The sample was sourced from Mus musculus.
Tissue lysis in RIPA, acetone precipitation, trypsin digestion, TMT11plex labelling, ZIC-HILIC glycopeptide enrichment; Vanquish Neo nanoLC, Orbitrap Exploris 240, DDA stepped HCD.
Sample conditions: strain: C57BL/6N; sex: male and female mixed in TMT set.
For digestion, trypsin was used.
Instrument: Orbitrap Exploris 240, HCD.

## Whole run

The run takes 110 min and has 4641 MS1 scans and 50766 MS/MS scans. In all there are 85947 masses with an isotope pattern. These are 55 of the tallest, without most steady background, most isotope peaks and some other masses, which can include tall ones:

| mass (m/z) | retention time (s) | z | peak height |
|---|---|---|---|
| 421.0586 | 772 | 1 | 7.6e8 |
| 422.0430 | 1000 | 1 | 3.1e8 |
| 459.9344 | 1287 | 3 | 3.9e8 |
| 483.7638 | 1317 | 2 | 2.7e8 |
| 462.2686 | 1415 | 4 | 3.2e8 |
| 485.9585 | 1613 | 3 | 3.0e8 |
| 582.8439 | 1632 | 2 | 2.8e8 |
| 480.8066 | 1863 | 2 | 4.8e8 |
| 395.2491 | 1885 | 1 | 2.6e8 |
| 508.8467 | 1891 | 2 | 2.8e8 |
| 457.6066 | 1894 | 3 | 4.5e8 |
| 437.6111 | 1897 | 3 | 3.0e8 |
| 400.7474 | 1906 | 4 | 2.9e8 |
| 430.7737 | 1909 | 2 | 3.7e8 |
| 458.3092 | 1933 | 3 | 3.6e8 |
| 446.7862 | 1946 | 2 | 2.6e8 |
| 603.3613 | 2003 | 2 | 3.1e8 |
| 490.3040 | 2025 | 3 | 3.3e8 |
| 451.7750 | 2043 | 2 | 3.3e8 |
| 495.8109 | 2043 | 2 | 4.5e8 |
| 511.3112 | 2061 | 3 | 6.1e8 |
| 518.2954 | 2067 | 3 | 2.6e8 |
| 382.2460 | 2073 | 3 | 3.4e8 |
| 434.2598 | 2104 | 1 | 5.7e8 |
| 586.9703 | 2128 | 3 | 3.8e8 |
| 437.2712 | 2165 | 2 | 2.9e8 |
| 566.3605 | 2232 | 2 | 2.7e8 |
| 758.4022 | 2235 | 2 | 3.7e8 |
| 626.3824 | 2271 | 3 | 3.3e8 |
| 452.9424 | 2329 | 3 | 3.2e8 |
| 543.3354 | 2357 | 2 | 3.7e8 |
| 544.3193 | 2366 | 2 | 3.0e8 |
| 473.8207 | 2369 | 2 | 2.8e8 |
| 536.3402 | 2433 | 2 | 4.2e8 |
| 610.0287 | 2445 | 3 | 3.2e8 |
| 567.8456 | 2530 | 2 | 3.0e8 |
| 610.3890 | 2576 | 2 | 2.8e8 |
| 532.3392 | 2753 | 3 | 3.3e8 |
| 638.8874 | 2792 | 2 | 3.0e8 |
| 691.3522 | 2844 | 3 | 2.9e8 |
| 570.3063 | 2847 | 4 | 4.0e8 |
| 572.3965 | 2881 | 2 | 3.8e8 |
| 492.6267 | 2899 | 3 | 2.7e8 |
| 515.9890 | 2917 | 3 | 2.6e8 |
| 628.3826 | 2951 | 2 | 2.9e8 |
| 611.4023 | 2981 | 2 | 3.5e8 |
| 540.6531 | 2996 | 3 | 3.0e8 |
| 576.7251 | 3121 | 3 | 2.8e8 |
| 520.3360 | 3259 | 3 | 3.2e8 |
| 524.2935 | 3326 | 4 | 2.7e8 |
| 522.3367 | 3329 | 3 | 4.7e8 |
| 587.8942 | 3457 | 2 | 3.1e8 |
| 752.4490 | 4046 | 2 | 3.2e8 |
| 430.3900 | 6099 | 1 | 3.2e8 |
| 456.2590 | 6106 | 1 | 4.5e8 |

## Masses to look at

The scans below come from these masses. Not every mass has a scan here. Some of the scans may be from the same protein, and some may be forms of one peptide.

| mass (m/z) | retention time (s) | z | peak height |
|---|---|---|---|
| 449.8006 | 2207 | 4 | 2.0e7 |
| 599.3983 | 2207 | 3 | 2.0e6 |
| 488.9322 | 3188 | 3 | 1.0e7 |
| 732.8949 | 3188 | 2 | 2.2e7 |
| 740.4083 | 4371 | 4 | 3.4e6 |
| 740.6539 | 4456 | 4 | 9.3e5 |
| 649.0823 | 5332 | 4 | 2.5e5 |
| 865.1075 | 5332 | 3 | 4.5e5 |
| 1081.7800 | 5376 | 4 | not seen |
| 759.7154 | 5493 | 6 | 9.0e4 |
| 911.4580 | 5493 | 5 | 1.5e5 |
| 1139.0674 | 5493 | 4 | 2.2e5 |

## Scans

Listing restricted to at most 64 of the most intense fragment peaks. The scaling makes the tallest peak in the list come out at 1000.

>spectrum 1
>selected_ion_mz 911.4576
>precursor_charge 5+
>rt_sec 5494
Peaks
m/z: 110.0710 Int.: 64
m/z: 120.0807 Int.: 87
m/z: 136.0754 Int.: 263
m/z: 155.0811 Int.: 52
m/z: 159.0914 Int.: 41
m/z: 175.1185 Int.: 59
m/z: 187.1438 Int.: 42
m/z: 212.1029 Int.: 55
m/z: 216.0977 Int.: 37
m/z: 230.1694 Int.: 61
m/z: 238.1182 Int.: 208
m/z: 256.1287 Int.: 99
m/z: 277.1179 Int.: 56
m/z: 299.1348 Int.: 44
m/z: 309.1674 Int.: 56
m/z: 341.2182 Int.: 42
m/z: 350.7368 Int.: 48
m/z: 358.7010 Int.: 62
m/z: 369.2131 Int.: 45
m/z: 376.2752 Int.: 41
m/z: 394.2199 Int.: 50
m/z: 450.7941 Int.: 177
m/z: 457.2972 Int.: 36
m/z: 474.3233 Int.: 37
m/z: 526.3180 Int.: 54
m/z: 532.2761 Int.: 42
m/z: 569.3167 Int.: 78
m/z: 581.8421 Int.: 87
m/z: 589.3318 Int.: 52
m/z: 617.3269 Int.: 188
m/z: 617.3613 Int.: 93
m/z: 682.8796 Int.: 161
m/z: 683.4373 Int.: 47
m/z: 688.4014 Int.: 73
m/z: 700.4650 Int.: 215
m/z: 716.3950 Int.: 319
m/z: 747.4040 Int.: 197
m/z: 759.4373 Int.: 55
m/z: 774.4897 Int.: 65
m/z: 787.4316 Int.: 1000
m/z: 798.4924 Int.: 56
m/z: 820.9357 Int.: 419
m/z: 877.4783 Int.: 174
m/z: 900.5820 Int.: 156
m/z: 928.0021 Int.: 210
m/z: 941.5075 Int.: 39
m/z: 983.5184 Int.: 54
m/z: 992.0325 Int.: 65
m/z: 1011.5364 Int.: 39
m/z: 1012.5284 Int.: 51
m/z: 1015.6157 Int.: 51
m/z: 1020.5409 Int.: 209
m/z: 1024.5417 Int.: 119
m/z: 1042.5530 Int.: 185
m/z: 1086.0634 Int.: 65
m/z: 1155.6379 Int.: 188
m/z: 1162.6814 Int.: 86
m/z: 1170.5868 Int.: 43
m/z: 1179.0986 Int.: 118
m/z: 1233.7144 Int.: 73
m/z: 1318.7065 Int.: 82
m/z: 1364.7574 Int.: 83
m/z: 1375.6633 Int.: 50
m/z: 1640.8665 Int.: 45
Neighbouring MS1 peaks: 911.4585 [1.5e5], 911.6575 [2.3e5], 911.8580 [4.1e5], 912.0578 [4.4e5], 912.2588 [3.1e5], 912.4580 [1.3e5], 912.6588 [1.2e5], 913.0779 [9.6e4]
Best hit: (+229.16)-INC(+57.02)VAPGTIYSQTAVDNYGEMGQTLFEMAFDSIPAK(+229.16)R (0.99)
From: Peroxisomal trans-2-enoyl-CoA reductase (Pecr, Q99MZ7)
Ions assigned: Imm-F (120.08), Imm-Y (136.08), internal PG (155.08), y1 (175.12), internal SQ (216.10), intact tag (230.17), internal PGT-H2O (238.12), internal PGT (256.13), internal FE (277.12), y4(2+) (350.74), internal PGTI (369.21), y6(2+) (450.79), b2 (457.30), internal PGTIY (532.28), y8(2+) (581.84), a3 (589.33), b3 (617.33), y9(2+) (617.36), y10(2+) (682.88), y4-NH3 (683.44), a4 (688.40), y4 (700.47), b4 (716.40), y11(2+) (747.40), a5 (759.44), b5 (787.43), y12(2+) (820.94), y13(2+) (877.48), y6 (900.58), y14(2+) (928.00), b7 (941.51), y15-NH3(2+) (983.52), y15(2+) (992.03), y16-H2O(2+) (1011.54), y7 (1015.62), y16(2+) (1020.54), b8-H2O (1024.54), b8 (1042.55), y17(2+) (1086.06), b9 (1155.64), y8 (1162.68), y19-NH3(2+) (1170.59), y19(2+) (1179.10), y9 (1233.71), b10 (1318.71), y10 (1364.76), y12 (1640.87)

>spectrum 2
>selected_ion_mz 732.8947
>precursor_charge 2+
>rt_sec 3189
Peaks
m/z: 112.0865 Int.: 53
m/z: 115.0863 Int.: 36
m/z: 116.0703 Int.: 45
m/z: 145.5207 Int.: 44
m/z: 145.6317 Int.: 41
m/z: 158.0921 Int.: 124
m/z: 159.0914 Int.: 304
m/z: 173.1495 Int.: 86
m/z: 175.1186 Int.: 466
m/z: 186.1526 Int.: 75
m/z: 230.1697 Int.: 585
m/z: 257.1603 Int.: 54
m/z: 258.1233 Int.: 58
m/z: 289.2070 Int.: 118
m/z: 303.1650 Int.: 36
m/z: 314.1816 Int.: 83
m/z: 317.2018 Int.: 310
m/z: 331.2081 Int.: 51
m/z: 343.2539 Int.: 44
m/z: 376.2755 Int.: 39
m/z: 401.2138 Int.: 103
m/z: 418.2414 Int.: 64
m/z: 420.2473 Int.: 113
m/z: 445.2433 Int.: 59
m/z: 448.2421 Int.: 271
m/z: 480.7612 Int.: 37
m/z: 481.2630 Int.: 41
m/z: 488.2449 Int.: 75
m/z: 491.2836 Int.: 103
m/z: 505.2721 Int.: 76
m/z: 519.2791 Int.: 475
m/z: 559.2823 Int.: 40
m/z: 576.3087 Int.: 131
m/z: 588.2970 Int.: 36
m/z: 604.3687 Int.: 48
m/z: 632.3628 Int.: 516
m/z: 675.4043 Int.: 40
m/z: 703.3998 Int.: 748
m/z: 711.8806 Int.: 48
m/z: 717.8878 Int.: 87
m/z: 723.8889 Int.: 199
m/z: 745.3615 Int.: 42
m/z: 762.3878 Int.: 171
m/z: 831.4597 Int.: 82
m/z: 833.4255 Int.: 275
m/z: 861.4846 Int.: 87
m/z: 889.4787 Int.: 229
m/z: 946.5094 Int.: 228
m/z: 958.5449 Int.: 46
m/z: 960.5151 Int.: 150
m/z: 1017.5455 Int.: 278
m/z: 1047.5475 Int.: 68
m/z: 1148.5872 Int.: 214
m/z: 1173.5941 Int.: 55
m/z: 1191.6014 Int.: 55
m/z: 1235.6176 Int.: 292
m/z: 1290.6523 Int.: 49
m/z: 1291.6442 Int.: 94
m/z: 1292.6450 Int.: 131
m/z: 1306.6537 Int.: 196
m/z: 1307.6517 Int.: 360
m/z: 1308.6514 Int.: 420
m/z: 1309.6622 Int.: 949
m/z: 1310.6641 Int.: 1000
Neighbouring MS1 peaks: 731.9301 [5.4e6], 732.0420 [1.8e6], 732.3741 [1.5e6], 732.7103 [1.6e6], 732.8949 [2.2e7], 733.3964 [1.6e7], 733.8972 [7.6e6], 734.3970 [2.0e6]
Best hit: (+229.16)-SMALAWASSGVR (0.99)
From: Peroxisomal trans-2-enoyl-CoA reductase (Pecr, Q99MZ7)
Ions assigned: Imm-R-NH3 (112.09), y1-NH3 (158.09), Imm-W (159.09), y1 (175.12), intact tag (230.17), y2-NH3 (257.16), internal AW (258.12), a1 (289.21), y3-NH3 (314.18), b1 (317.20), y3 (331.21), y4-NH3 (401.21), y4 (418.24), a2 (420.25), b2 (448.24), y5-NH3 (488.24), a3 (491.28), y5 (505.27), b3 (519.28), y6-NH3 (559.28), y6 (576.31), a4 (604.37), b4 (632.36), a5 (675.40), b5 (703.40), precursor-H2O(2+) (723.89), y7-NH3 (745.36), y7 (762.39), y8 (833.43), a6 (861.48), b6 (889.48), y9 (946.51), b7 (960.52), y10 (1017.55), b8 (1047.55), y11 (1148.59), b10-H2O (1173.59), b10 (1191.60)

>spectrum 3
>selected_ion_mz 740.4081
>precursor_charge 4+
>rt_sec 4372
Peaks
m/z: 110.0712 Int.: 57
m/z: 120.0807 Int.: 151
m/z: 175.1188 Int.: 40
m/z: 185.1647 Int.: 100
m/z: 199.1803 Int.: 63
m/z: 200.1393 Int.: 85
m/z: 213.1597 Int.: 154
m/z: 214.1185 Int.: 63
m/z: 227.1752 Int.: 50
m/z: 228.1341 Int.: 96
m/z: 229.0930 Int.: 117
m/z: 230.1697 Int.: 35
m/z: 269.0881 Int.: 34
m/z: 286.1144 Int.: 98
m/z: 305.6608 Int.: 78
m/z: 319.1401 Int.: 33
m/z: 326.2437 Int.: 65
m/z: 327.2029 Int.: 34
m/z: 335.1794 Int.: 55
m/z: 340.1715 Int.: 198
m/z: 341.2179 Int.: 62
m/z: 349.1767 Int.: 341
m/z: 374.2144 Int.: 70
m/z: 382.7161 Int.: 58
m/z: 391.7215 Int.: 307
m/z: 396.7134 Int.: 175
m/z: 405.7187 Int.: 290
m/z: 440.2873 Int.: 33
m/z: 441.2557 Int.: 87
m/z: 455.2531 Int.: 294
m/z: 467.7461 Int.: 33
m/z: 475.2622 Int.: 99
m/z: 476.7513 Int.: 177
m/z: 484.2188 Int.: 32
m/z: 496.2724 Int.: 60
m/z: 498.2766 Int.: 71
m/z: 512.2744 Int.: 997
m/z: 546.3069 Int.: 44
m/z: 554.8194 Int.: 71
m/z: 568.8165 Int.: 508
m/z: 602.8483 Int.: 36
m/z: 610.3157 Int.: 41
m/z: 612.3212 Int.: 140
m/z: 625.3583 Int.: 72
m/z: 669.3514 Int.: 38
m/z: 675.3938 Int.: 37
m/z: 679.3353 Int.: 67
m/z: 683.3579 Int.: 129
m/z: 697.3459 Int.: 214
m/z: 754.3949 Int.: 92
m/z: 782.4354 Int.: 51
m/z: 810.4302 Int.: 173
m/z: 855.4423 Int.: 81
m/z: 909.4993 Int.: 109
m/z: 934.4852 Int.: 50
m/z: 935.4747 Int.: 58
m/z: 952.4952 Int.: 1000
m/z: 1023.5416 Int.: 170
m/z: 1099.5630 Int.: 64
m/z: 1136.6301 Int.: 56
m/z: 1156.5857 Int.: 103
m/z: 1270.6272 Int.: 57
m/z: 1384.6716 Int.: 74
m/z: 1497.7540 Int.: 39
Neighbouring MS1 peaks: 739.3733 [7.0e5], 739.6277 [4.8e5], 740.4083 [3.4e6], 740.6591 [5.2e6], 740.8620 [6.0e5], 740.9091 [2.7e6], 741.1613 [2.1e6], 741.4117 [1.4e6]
Best hit: (+229.16)-EHGGSIVNIIVLLNNGFPTAAHTGAAR (0.99)
From: Peroxisomal trans-2-enoyl-CoA reductase (Pecr, Q99MZ7)
Ions assigned: Imm-H (110.07), Imm-F (120.08), y1 (175.12), internal IV-CO (185.16), internal II-CO (199.18), internal NI-CO (200.14), internal IV (213.16), internal VN (214.12), internal II (227.18), internal NI (228.13), internal NN (229.09), intact tag (230.17), internal NNG (286.11), b4(2+) (305.66), internal NGF (319.14), internal IIV (326.24), internal IVN (327.20), b5-H2O(2+) (340.17), internal NII (341.22), b5(2+) (349.18), y4 (374.21), b6-H2O(2+) (396.71), b6(2+) (405.72), internal IVNI (440.29), b7(2+) (455.25), y10-H2O(2+) (467.75), y5 (475.26), y10(2+) (476.75), b2 (496.27), b8(2+) (512.27), b9(2+) (568.82), b4 (610.32), y6 (612.32), b10(2+) (625.36), a5 (669.35), b5-H2O (679.34), y7 (683.36), b5 (697.35), y8 (754.39), a6 (782.44), b6 (810.43), y9 (855.44), b7 (909.50), y10-H2O (934.49), y10-NH3 (935.47), y10 (952.50), b8 (1023.54), y11 (1099.56), b9 (1136.63), y12 (1156.59), y13 (1270.63), y14 (1384.67), y15 (1497.75)

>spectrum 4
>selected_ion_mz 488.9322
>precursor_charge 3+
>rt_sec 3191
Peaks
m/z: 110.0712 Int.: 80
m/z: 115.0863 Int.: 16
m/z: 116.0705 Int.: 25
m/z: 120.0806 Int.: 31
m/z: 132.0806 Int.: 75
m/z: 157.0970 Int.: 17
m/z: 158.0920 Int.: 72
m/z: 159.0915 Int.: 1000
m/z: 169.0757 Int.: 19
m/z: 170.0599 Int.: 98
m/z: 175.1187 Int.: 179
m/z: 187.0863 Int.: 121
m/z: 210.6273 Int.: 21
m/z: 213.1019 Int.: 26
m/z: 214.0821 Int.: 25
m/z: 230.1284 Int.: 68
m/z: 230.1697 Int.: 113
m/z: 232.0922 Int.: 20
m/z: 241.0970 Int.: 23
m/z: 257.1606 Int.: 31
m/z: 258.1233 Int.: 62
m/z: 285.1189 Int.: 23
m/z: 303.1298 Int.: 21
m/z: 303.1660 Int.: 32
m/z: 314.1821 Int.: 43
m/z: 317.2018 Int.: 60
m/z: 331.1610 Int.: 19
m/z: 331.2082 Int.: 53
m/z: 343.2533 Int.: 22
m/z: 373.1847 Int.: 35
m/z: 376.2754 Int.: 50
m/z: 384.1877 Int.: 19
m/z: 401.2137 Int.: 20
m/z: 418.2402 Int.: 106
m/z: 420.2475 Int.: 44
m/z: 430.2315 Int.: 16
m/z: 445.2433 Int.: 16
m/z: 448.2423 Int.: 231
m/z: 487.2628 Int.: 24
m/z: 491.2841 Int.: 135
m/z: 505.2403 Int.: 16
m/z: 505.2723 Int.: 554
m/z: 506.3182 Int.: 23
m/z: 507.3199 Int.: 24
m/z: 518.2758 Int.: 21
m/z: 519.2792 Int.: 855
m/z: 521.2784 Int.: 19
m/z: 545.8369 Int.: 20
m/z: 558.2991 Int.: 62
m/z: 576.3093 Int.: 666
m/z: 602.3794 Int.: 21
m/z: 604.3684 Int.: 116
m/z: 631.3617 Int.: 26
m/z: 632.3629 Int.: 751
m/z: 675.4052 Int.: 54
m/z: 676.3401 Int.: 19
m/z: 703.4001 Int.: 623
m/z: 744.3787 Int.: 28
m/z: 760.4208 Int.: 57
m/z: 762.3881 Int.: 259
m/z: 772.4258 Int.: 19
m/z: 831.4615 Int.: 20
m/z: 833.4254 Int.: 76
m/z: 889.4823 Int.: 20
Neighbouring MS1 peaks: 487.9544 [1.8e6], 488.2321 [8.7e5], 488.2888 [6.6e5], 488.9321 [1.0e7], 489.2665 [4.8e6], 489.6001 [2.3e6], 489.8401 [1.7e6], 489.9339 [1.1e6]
The same neutral mass as scan 2, at another charge and at about the same time. Recurring here: that scan's b6, y1, y3, y4, y5, y6, y7 and y8.
Best hit: (+229.16)-SMALAWASSGVR (0.99)
From: Peroxisomal trans-2-enoyl-CoA reductase (Pecr, Q99MZ7)
Ions assigned: internal GV (157.10), y1-NH3 (158.09), Imm-W (159.09), y1 (175.12), internal SSG-H2O (214.08), internal AW-CO (230.13), intact tag (230.17), internal SSG (232.09), y2-NH3 (257.16), internal AW (258.12), internal ASSG (303.13), y3-NH3 (314.18), b1 (317.20), internal SSGV (331.16), y3 (331.21), y7-NH3(2+) (373.18), y4-NH3 (401.21), y4 (418.24), a2 (420.25), b2-H2O (430.23), b2 (448.24), y5-H2O (487.26), a3 (491.28), y5 (505.27), b3 (519.28), y6-H2O (558.30), y6 (576.31), a4 (604.37), b4 (632.36), a5 (675.41), b5 (703.40), y7-H2O (744.38), y7 (762.39), y8 (833.43), b6 (889.48)

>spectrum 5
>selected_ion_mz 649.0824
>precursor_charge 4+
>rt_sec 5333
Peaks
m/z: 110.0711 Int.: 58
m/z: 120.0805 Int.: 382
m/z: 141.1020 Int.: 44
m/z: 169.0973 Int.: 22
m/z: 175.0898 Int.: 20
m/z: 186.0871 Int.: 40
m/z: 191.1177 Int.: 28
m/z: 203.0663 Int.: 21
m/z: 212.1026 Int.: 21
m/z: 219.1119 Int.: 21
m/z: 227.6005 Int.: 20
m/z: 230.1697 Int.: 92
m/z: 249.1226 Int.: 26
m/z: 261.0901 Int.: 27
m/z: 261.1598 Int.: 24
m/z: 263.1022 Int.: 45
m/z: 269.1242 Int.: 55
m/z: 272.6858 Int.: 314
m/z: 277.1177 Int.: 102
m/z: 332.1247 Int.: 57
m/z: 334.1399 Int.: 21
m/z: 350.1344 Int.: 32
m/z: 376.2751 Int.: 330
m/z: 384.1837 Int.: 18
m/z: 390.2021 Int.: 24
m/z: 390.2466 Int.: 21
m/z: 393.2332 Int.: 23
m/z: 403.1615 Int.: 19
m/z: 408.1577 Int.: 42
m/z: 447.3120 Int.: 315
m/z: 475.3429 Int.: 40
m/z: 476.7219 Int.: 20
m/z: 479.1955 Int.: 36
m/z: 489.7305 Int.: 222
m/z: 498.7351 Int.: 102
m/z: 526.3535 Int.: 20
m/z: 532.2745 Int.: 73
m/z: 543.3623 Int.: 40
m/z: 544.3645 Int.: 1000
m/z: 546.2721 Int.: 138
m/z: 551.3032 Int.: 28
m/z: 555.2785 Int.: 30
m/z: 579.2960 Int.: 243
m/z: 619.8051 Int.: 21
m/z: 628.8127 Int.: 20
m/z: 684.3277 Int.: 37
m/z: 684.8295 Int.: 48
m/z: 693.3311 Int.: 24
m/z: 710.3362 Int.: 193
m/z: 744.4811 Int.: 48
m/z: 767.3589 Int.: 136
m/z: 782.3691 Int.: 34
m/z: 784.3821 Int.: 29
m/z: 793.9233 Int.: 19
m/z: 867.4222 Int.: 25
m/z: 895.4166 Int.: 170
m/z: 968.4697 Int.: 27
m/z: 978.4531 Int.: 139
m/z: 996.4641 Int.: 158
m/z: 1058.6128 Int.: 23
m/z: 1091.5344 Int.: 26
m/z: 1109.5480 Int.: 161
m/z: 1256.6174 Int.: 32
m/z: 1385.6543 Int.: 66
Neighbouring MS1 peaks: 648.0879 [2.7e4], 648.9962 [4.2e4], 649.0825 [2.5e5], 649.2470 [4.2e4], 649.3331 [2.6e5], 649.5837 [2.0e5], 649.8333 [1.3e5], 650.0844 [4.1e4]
Best hit: (+229.16)-YGEMGQTLFEMAFDSIPAK(+229.16) (0.99)
From: Peroxisomal trans-2-enoyl-CoA reductase (Pecr, Q99MZ7)
Ions assigned: Imm-F (120.08), internal PA-CO (141.10), internal PA (169.10), internal GQ (186.09), internal AF-CO (191.12), internal DS (203.07), internal AF (219.11), intact tag (230.17), internal FE-CO (249.12), internal EM (261.09), internal LF (261.16), internal FD (263.10), y3(2+) (272.69), internal FE (277.12), internal EMA (332.12), internal AFD (334.14), internal FDS (350.13), y1 (376.28), internal LFE (390.20), b1 (393.23), internal FEM (408.16), y2 (447.31), internal FEMA (479.20), y3-H2O (526.35), y3 (544.36), a3 (551.30), b3 (579.30), b4 (710.34), y5 (744.48), b5 (767.36), a6 (867.42), b6 (895.42), a7 (968.47), b7-H2O (978.45), b7 (996.46), b8-H2O (1091.53), b8 (1109.55), b9 (1256.62), b10 (1385.65)

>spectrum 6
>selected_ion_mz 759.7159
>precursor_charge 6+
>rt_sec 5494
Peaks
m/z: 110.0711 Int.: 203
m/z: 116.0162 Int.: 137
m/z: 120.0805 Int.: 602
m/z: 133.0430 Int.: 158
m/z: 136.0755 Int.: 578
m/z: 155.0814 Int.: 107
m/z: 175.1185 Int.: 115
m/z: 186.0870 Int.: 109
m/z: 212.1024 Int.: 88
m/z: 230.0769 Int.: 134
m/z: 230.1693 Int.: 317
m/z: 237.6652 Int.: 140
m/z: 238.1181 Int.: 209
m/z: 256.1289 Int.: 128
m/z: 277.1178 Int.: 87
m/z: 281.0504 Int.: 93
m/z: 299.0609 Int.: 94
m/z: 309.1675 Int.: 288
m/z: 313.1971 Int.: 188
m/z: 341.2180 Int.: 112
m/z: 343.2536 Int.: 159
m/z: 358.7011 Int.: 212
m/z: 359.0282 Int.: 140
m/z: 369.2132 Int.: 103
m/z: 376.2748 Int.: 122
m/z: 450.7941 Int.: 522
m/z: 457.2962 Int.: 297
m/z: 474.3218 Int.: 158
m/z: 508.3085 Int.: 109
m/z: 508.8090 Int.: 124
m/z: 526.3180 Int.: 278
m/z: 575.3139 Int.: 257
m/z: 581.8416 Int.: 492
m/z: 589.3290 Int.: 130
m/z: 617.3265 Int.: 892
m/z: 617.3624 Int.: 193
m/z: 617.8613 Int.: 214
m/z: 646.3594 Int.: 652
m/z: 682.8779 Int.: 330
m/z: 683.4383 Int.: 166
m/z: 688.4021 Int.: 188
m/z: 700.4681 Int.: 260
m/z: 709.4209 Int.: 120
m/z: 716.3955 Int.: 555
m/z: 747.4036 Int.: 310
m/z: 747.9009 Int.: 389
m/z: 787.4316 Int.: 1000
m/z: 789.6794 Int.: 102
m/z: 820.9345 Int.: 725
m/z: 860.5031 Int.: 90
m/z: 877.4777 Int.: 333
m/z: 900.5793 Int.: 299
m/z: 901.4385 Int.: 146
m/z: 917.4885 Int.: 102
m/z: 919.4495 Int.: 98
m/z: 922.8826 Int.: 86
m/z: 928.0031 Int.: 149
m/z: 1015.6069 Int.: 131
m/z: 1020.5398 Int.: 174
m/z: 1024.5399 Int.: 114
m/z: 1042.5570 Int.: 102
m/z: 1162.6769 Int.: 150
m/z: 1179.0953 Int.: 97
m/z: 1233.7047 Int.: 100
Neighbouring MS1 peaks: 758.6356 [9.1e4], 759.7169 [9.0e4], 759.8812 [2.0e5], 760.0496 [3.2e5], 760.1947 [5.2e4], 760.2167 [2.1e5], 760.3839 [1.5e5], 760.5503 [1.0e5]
The same neutral mass as scan 1, at another charge and at about the same time. The peaks in common include that scan's y9(2+), y10(2+), y11(2+), y12(2+), y13(2+), y14(2+), y16(2+) and y19(2+).
Best hit: (+229.16)-INC(+57.02)VAPGTIYSQTAVDNYGEMGQTLFEMAFDSIPAK(+229.16)R (0.99)
From: Peroxisomal trans-2-enoyl-CoA reductase (Pecr, Q99MZ7)
Ions assigned: Imm-F (120.08), Imm-C(cam) (133.04), Imm-Y (136.08), internal PG (155.08), y1 (175.12), internal GQ (186.09), internal DN (230.08), intact tag (230.17), internal PGT-H2O (238.12), internal PGT (256.13), internal FE (277.12), b1 (343.25), internal PGTI (369.21), y6(2+) (450.79), b2 (457.30), y7(2+) (508.31), y7(2+) M+1 (508.81), y8(2+) (581.84), a3 (589.33), b3 (617.33), y9(2+) (617.36), y9(2+) M+1 (617.86), y10(2+) (682.88), y4-NH3 (683.44), a4 (688.40), y4 (700.47), b4 (716.40), y11(2+) (747.40), y11(2+) M+1 (747.90), b5 (787.43), y12(2+) (820.93), y13(2+) (877.48), y6 (900.58), y14(2+) (928.00), y7 (1015.61), y16(2+) (1020.54), b8-H2O (1024.54), b8 (1042.56), y8 (1162.68), y19(2+) (1179.10), y9 (1233.70)

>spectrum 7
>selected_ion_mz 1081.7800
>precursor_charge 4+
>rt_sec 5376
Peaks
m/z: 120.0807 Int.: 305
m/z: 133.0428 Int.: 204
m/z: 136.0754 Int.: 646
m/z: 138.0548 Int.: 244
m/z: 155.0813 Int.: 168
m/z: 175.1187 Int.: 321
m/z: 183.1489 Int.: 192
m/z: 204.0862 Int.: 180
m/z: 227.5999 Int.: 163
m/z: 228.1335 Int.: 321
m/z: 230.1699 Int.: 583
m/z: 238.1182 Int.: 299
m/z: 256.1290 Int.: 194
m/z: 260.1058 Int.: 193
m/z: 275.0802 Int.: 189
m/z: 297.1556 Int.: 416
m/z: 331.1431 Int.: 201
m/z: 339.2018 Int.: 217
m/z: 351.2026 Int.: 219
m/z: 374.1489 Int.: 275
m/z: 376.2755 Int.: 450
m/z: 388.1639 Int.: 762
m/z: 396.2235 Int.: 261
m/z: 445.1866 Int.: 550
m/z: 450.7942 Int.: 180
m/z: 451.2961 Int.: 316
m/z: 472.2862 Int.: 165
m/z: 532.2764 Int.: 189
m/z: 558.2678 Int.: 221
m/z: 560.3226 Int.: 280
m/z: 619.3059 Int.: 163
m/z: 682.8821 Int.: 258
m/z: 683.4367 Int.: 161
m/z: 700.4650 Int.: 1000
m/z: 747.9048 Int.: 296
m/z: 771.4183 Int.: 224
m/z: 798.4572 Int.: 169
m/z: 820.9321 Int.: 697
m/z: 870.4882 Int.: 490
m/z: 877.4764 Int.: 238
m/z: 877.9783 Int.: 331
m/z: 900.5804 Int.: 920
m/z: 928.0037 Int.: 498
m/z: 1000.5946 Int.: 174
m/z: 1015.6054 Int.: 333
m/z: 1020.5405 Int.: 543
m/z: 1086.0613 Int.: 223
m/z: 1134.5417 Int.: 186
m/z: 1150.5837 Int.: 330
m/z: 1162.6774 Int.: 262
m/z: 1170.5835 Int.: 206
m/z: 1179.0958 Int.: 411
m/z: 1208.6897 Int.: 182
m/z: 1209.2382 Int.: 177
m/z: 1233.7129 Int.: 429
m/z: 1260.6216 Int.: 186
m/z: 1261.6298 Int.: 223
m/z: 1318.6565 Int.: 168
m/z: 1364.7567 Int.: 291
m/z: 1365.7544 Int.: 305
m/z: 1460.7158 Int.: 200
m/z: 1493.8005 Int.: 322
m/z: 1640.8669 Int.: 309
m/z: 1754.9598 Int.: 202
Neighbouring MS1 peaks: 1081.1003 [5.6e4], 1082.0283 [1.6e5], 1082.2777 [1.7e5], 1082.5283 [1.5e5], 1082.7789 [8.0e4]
Against scan 1, the neutral mass is about 229.16 Da lighter. Shared peaks include scan 1's y10(2+), y12, y12(2+), y13(2+), y14(2+), y16(2+), y17(2+) and y19(2+). Moved by the same mass: scan 1's b2 to 228.13, b3 to 388.16, b5 to 558.27.
Best hit: INC(+57.02)VAPGTIYSQTAVDNYGEMGQTLFEMAFDSIPAK(+229.16)R (0.99)
From: Peroxisomal trans-2-enoyl-CoA reductase (Pecr, Q99MZ7)
Ions assigned: Imm-F (120.08), Imm-C(cam) (133.04), Imm-Y (136.08), internal PG (155.08), y1 (175.12), b2 (228.13), intact tag (230.17), internal PGT-H2O (238.12), internal PGT (256.13), internal C(+57.02)V (260.11), internal NC(+57.02) (275.08), internal C(+57.02)VA (331.14), internal NC(+57.02)V (374.15), b3 (388.16), internal NC(+57.02)VA (445.19), y6(2+) (450.79), internal PGTIY (532.28), b5 (558.27), internal PGTIYS (619.31), y10(2+) (682.88), y4-NH3 (683.44), y4 (700.47), y12(2+) (820.93), y13(2+) (877.48), y13(2+) M+1 (877.98), y6 (900.58), y14(2+) (928.00), y7 (1015.61), y16(2+) (1020.54), y17(2+) (1086.06), y18(2+) (1150.58), y8 (1162.68), y19-NH3(2+) (1170.58), y19(2+) (1179.10), y9 (1233.71), y20(2+) (1260.62), y10 (1364.76), y10 M+1 (1365.75), y11 (1493.80), y12 (1640.87)

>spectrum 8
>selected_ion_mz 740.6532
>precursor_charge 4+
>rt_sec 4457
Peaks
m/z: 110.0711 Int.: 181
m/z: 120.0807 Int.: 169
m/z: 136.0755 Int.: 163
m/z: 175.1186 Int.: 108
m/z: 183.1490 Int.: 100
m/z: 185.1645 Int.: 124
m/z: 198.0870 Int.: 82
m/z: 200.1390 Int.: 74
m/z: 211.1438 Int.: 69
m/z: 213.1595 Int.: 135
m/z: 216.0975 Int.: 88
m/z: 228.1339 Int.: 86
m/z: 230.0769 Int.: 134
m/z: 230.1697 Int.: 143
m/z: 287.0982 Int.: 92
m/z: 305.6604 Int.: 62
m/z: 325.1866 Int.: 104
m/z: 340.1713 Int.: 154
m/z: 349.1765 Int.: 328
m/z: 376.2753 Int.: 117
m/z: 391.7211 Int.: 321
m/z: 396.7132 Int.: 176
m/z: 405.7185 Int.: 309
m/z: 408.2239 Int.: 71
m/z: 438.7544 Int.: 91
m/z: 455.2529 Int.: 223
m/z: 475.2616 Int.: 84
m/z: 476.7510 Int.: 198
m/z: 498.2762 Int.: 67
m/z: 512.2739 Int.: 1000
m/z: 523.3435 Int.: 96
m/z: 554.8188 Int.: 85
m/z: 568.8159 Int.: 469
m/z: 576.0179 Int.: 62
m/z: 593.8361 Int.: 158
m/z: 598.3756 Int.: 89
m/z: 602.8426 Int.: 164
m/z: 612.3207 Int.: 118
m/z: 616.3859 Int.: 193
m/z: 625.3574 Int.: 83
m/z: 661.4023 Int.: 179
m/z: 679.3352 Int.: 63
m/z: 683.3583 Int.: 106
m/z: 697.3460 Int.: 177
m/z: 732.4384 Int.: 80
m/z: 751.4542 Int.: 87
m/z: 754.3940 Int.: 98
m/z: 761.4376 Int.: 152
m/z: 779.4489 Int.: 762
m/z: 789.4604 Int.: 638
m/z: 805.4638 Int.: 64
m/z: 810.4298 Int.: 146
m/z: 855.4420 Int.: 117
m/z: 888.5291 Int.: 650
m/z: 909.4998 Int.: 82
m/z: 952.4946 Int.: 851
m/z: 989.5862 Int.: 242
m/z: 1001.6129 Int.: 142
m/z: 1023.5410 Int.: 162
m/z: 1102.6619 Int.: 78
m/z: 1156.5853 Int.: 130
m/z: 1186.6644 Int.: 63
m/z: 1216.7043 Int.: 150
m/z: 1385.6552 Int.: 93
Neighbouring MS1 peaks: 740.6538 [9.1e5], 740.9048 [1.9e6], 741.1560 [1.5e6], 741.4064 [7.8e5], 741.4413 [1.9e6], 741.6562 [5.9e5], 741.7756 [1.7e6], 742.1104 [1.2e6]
Relative to scan 3, the neutral mass is about 0.98 Da heavier. The peaks in common include scan 3's y5, y6, y7, y8, y9, y10, y10(2+) and y12. Shifted by that mass: that scan's y14 to 1385.66.
Best hit: (+229.16)-EHGGSIVNIIVLLNN(+0.98)GFPTAAHTGAAR (0.90); or (+229.16)-EHGGSIVNIIVLLN(+0.98)NGFPTAAHTGAAR (0.10)
Positional isomers that this scan does not fully resolve.
From: Peroxisomal trans-2-enoyl-CoA reductase (Pecr, Q99MZ7)
Ions assigned for the first candidate: Imm-H (110.07), Imm-F (120.08), y1 (175.12), internal IV-CO (185.16), internal NI-CO (200.14), internal IV (213.16), internal NI (228.13), internal NN(+0.98) (230.08), intact tag (230.17), internal NN(+0.98)G (287.10), b4(2+) (305.66), b5-H2O(2+) (340.17), b5(2+) (349.18), b6-H2O(2+) (396.71), b6(2+) (405.72), b7(2+) (455.25), y5 (475.26), y10(2+) (476.75), b8(2+) (512.27), b9(2+) (568.82), y6 (612.32), b10(2+) (625.36), b5-H2O (679.34), y7 (683.36), b5 (697.35), y8 (754.39), b6 (810.43), y9 (855.44), b7 (909.50), y10 (952.49), b8 (1023.54), y12 (1156.59), y14 (1385.66)

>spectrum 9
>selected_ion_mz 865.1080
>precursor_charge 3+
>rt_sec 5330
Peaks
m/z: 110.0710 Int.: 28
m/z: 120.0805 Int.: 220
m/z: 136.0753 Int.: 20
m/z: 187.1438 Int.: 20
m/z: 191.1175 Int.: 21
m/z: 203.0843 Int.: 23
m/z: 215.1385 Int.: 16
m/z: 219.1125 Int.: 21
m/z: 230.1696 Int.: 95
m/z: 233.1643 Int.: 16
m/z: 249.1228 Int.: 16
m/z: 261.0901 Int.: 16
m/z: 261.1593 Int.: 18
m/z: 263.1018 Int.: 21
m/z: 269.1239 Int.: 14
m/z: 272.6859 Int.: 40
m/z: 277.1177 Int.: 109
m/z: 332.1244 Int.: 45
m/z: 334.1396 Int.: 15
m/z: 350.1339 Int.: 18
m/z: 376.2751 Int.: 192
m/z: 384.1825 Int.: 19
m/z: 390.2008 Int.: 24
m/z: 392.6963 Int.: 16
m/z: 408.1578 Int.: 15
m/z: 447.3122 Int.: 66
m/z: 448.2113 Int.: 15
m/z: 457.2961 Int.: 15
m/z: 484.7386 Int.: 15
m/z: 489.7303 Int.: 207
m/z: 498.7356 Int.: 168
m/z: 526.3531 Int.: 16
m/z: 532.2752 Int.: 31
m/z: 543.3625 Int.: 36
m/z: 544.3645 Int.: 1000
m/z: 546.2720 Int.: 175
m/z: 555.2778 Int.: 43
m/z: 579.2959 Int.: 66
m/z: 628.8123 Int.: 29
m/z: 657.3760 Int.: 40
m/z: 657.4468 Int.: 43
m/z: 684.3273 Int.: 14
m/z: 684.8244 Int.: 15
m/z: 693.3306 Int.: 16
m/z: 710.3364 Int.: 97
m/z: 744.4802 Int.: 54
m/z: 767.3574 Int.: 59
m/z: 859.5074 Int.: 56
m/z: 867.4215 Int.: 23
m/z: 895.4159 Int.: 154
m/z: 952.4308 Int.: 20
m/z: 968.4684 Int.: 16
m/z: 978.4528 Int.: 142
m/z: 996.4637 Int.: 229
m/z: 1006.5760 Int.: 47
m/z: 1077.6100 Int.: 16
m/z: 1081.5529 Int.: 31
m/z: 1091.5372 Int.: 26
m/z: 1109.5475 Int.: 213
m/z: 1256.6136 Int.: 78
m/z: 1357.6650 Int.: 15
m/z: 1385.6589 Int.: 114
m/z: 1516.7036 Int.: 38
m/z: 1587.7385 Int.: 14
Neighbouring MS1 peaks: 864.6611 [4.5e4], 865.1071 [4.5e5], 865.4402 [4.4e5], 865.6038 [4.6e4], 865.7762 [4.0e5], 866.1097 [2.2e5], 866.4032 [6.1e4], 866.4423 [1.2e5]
The same neutral mass as scan 5, at another charge and at about the same time. Shared peaks include that scan's b8, b9, b10, y1, y2, y3, y3(2+) and y5.
Best hit: (+229.16)-YGEMGQTLFEMAFDSIPAK(+229.16) (0.99)
From: Peroxisomal trans-2-enoyl-CoA reductase (Pecr, Q99MZ7)
Ions assigned: Imm-F (120.08), Imm-Y (136.08), internal TL-CO (187.14), internal AF-CO (191.12), internal MA (203.08), internal TL (215.14), internal AF (219.11), intact tag (230.17), internal LF-CO (233.16), internal FE-CO (249.12), internal EM (261.09), internal LF (261.16), internal FD (263.10), y3(2+) (272.69), internal FE (277.12), internal EMA (332.12), internal AFD (334.14), internal FDS (350.13), y1 (376.28), internal LFE (390.20), internal FEM (408.16), y2 (447.31), y3-H2O (526.35), y3 (544.36), b3 (579.30), y4 (657.45), b4 (710.34), y5 (744.48), b5 (767.36), y6 (859.51), a6 (867.42), b6 (895.42), a7 (968.47), b7-H2O (978.45), b7 (996.46), y7 (1006.58), y8 (1077.61), a8 (1081.55), b8-H2O (1091.54), b8 (1109.55), b9 (1256.61), a10 (1357.67), b10 (1385.66), b11 (1516.70), b12 (1587.74)

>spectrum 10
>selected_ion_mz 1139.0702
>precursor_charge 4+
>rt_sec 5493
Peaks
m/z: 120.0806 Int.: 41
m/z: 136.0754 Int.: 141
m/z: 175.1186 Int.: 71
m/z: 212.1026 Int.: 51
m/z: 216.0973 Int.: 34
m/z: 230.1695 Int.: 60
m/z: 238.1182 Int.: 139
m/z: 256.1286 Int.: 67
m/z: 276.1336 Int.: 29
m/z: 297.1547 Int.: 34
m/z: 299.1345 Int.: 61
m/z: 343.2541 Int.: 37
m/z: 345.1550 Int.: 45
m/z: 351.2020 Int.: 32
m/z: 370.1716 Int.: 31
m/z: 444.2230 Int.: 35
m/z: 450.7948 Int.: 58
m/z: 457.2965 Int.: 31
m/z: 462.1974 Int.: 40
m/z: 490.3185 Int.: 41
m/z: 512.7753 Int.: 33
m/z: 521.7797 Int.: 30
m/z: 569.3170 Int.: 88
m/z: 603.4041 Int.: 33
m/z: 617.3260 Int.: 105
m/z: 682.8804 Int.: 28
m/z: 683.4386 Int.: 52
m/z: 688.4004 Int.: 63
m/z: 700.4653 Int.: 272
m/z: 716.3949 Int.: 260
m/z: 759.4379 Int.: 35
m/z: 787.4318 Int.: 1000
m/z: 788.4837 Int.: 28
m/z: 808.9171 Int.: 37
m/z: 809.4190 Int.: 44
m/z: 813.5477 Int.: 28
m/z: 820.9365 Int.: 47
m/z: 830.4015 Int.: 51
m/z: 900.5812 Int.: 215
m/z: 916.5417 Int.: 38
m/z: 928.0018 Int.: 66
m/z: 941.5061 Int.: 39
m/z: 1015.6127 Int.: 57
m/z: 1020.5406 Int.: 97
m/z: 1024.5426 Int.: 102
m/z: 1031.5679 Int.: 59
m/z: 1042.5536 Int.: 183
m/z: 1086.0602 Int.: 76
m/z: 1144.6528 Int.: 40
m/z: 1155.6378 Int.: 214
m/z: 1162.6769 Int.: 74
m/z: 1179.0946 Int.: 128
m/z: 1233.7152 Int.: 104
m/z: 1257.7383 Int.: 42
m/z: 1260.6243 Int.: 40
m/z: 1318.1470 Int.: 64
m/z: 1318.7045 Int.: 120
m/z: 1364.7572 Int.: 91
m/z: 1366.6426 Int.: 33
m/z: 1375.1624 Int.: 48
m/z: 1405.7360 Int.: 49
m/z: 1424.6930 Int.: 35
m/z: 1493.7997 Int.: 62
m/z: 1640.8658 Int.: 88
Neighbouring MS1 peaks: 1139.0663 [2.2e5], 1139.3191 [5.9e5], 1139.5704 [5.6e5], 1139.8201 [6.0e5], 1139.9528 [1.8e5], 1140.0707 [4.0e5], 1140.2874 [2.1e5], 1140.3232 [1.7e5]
Same neutral mass as scan 6, at another charge and at about the same time. Recurring here: scan 6's y7, y8, y9, y10(2+), y12(2+), y14(2+), y16(2+) and y19(2+).
Best hit: (+229.16)-INC(+57.02)VAPGTIYSQTAVDNYGEMGQTLFEMAFDSIPAK(+229.16)R (0.99)
From: Peroxisomal trans-2-enoyl-CoA reductase (Pecr, Q99MZ7)
Ions assigned: Imm-F (120.08), Imm-Y (136.08), y1 (175.12), internal SQ (216.10), intact tag (230.17), internal PGT-H2O (238.12), internal PGT (256.13), b1 (343.25), y6(2+) (450.79), b2 (457.30), b3 (617.33), y10(2+) (682.88), y4-NH3 (683.44), a4 (688.40), y4 (700.47), b4 (716.39), a5 (759.44), b5 (787.43), y5 (813.55), y12(2+) (820.94), y6 (900.58), y14(2+) (928.00), b7 (941.51), y7 (1015.61), y16(2+) (1020.54), b8-H2O (1024.54), b8 (1042.55), y17(2+) (1086.06), b9 (1155.64), y8 (1162.68), y19(2+) (1179.09), y9 (1233.72), y20(2+) (1260.62), b10 (1318.70), y10 (1364.76), y22-NH3(2+) (1366.64), y22(2+) (1375.16), b11 (1405.74), y23(2+) (1424.69), y11 (1493.80), y12 (1640.87)

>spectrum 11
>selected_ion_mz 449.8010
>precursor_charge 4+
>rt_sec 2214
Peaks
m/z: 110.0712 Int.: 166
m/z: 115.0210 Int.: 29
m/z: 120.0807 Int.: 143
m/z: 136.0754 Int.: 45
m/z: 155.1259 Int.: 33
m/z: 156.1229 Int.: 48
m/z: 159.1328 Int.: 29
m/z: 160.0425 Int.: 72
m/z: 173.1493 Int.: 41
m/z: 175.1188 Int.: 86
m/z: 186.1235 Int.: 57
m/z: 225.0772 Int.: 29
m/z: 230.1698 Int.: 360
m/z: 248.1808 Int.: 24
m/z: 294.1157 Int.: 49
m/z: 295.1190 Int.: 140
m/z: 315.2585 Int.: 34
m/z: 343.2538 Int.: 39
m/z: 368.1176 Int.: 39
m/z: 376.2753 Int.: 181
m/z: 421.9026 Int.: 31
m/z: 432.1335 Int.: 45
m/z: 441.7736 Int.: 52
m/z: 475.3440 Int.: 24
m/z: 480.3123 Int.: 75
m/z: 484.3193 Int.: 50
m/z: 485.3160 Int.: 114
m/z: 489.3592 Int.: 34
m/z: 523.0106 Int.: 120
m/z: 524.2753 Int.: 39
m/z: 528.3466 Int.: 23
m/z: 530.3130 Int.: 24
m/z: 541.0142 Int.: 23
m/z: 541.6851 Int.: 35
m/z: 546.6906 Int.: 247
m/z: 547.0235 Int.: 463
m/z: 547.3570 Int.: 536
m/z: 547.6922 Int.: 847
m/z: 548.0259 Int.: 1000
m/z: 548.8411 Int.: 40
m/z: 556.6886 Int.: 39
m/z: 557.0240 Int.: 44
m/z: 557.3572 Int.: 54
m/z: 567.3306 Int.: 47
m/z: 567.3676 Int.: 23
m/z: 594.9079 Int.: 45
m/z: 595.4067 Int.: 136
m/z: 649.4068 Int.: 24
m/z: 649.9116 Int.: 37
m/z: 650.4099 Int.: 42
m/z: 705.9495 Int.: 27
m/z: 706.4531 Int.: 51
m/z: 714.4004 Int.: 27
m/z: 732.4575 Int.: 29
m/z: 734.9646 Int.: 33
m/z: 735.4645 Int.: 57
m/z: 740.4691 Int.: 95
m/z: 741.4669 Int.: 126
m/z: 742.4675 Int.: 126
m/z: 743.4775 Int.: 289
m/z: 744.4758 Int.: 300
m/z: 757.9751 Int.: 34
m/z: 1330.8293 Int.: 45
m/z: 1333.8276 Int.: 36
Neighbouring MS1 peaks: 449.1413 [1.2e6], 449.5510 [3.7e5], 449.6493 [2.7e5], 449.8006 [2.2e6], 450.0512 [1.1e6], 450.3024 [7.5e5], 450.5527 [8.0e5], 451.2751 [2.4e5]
Best hit: (+229.16)-IK(+229.16)ESFK(+229.16)K(+229.16) (0.90)
From: Peroxisomal trans-2-enoyl-CoA reductase (Pecr, Q99MZ7)
Ions assigned: Imm-F (120.08), intact tag (230.17), a1 (315.26), b1 (343.25), y1 (376.28), y4(2+) (484.32), y6(3+) (485.32), y5(2+) (548.84)

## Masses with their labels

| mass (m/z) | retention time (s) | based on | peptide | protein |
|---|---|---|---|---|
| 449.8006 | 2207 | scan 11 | (+229.16)-IK(+229.16)ESFK(+229.16)K(+229.16) | Pecr |
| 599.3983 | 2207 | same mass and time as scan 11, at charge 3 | (+229.16)-IK(+229.16)ESFK(+229.16)K(+229.16) | Pecr |
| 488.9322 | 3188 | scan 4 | (+229.16)-SMALAWASSGVR | Pecr |
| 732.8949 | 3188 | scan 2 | (+229.16)-SMALAWASSGVR | Pecr |
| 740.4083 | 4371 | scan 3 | (+229.16)-EHGGSIVNIIVLLNNGFPTAAHTGAAR | Pecr |
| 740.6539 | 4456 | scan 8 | (+229.16)-EHGGSIVNIIVLLNN(+0.98)GFPTAAHTGAAR (site uncertain) | Pecr |
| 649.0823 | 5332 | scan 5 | (+229.16)-YGEMGQTLFEMAFDSIPAK(+229.16) | Pecr |
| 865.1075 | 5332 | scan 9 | (+229.16)-YGEMGQTLFEMAFDSIPAK(+229.16) | Pecr |
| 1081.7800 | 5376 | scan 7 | INC(+57.02)VAPGTIYSQTAVDNYGEMGQTLFEMAFDSIPAK(+229.16)R | Pecr |
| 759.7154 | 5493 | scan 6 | (+229.16)-INC(+57.02)VAPGTIYSQTAVDNYGEMGQTLFEMAFDSIPAK(+229.16)R | Pecr |
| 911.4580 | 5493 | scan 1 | (+229.16)-INC(+57.02)VAPGTIYSQTAVDNYGEMGQTLFEMAFDSIPAK(+229.16)R | Pecr |
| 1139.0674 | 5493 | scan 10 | (+229.16)-INC(+57.02)VAPGTIYSQTAVDNYGEMGQTLFEMAFDSIPAK(+229.16)R | Pecr |

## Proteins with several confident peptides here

- Scans 1, 2, 3, 4, 5, 6, 7, 8, 9, 10 and 11: 5 peptides of Peroxisomal trans-2-enoyl-CoA reductase (Pecr, Q99MZ7). These scans cover residues 149-175, 184-232 and 293-299 of its 303 residues.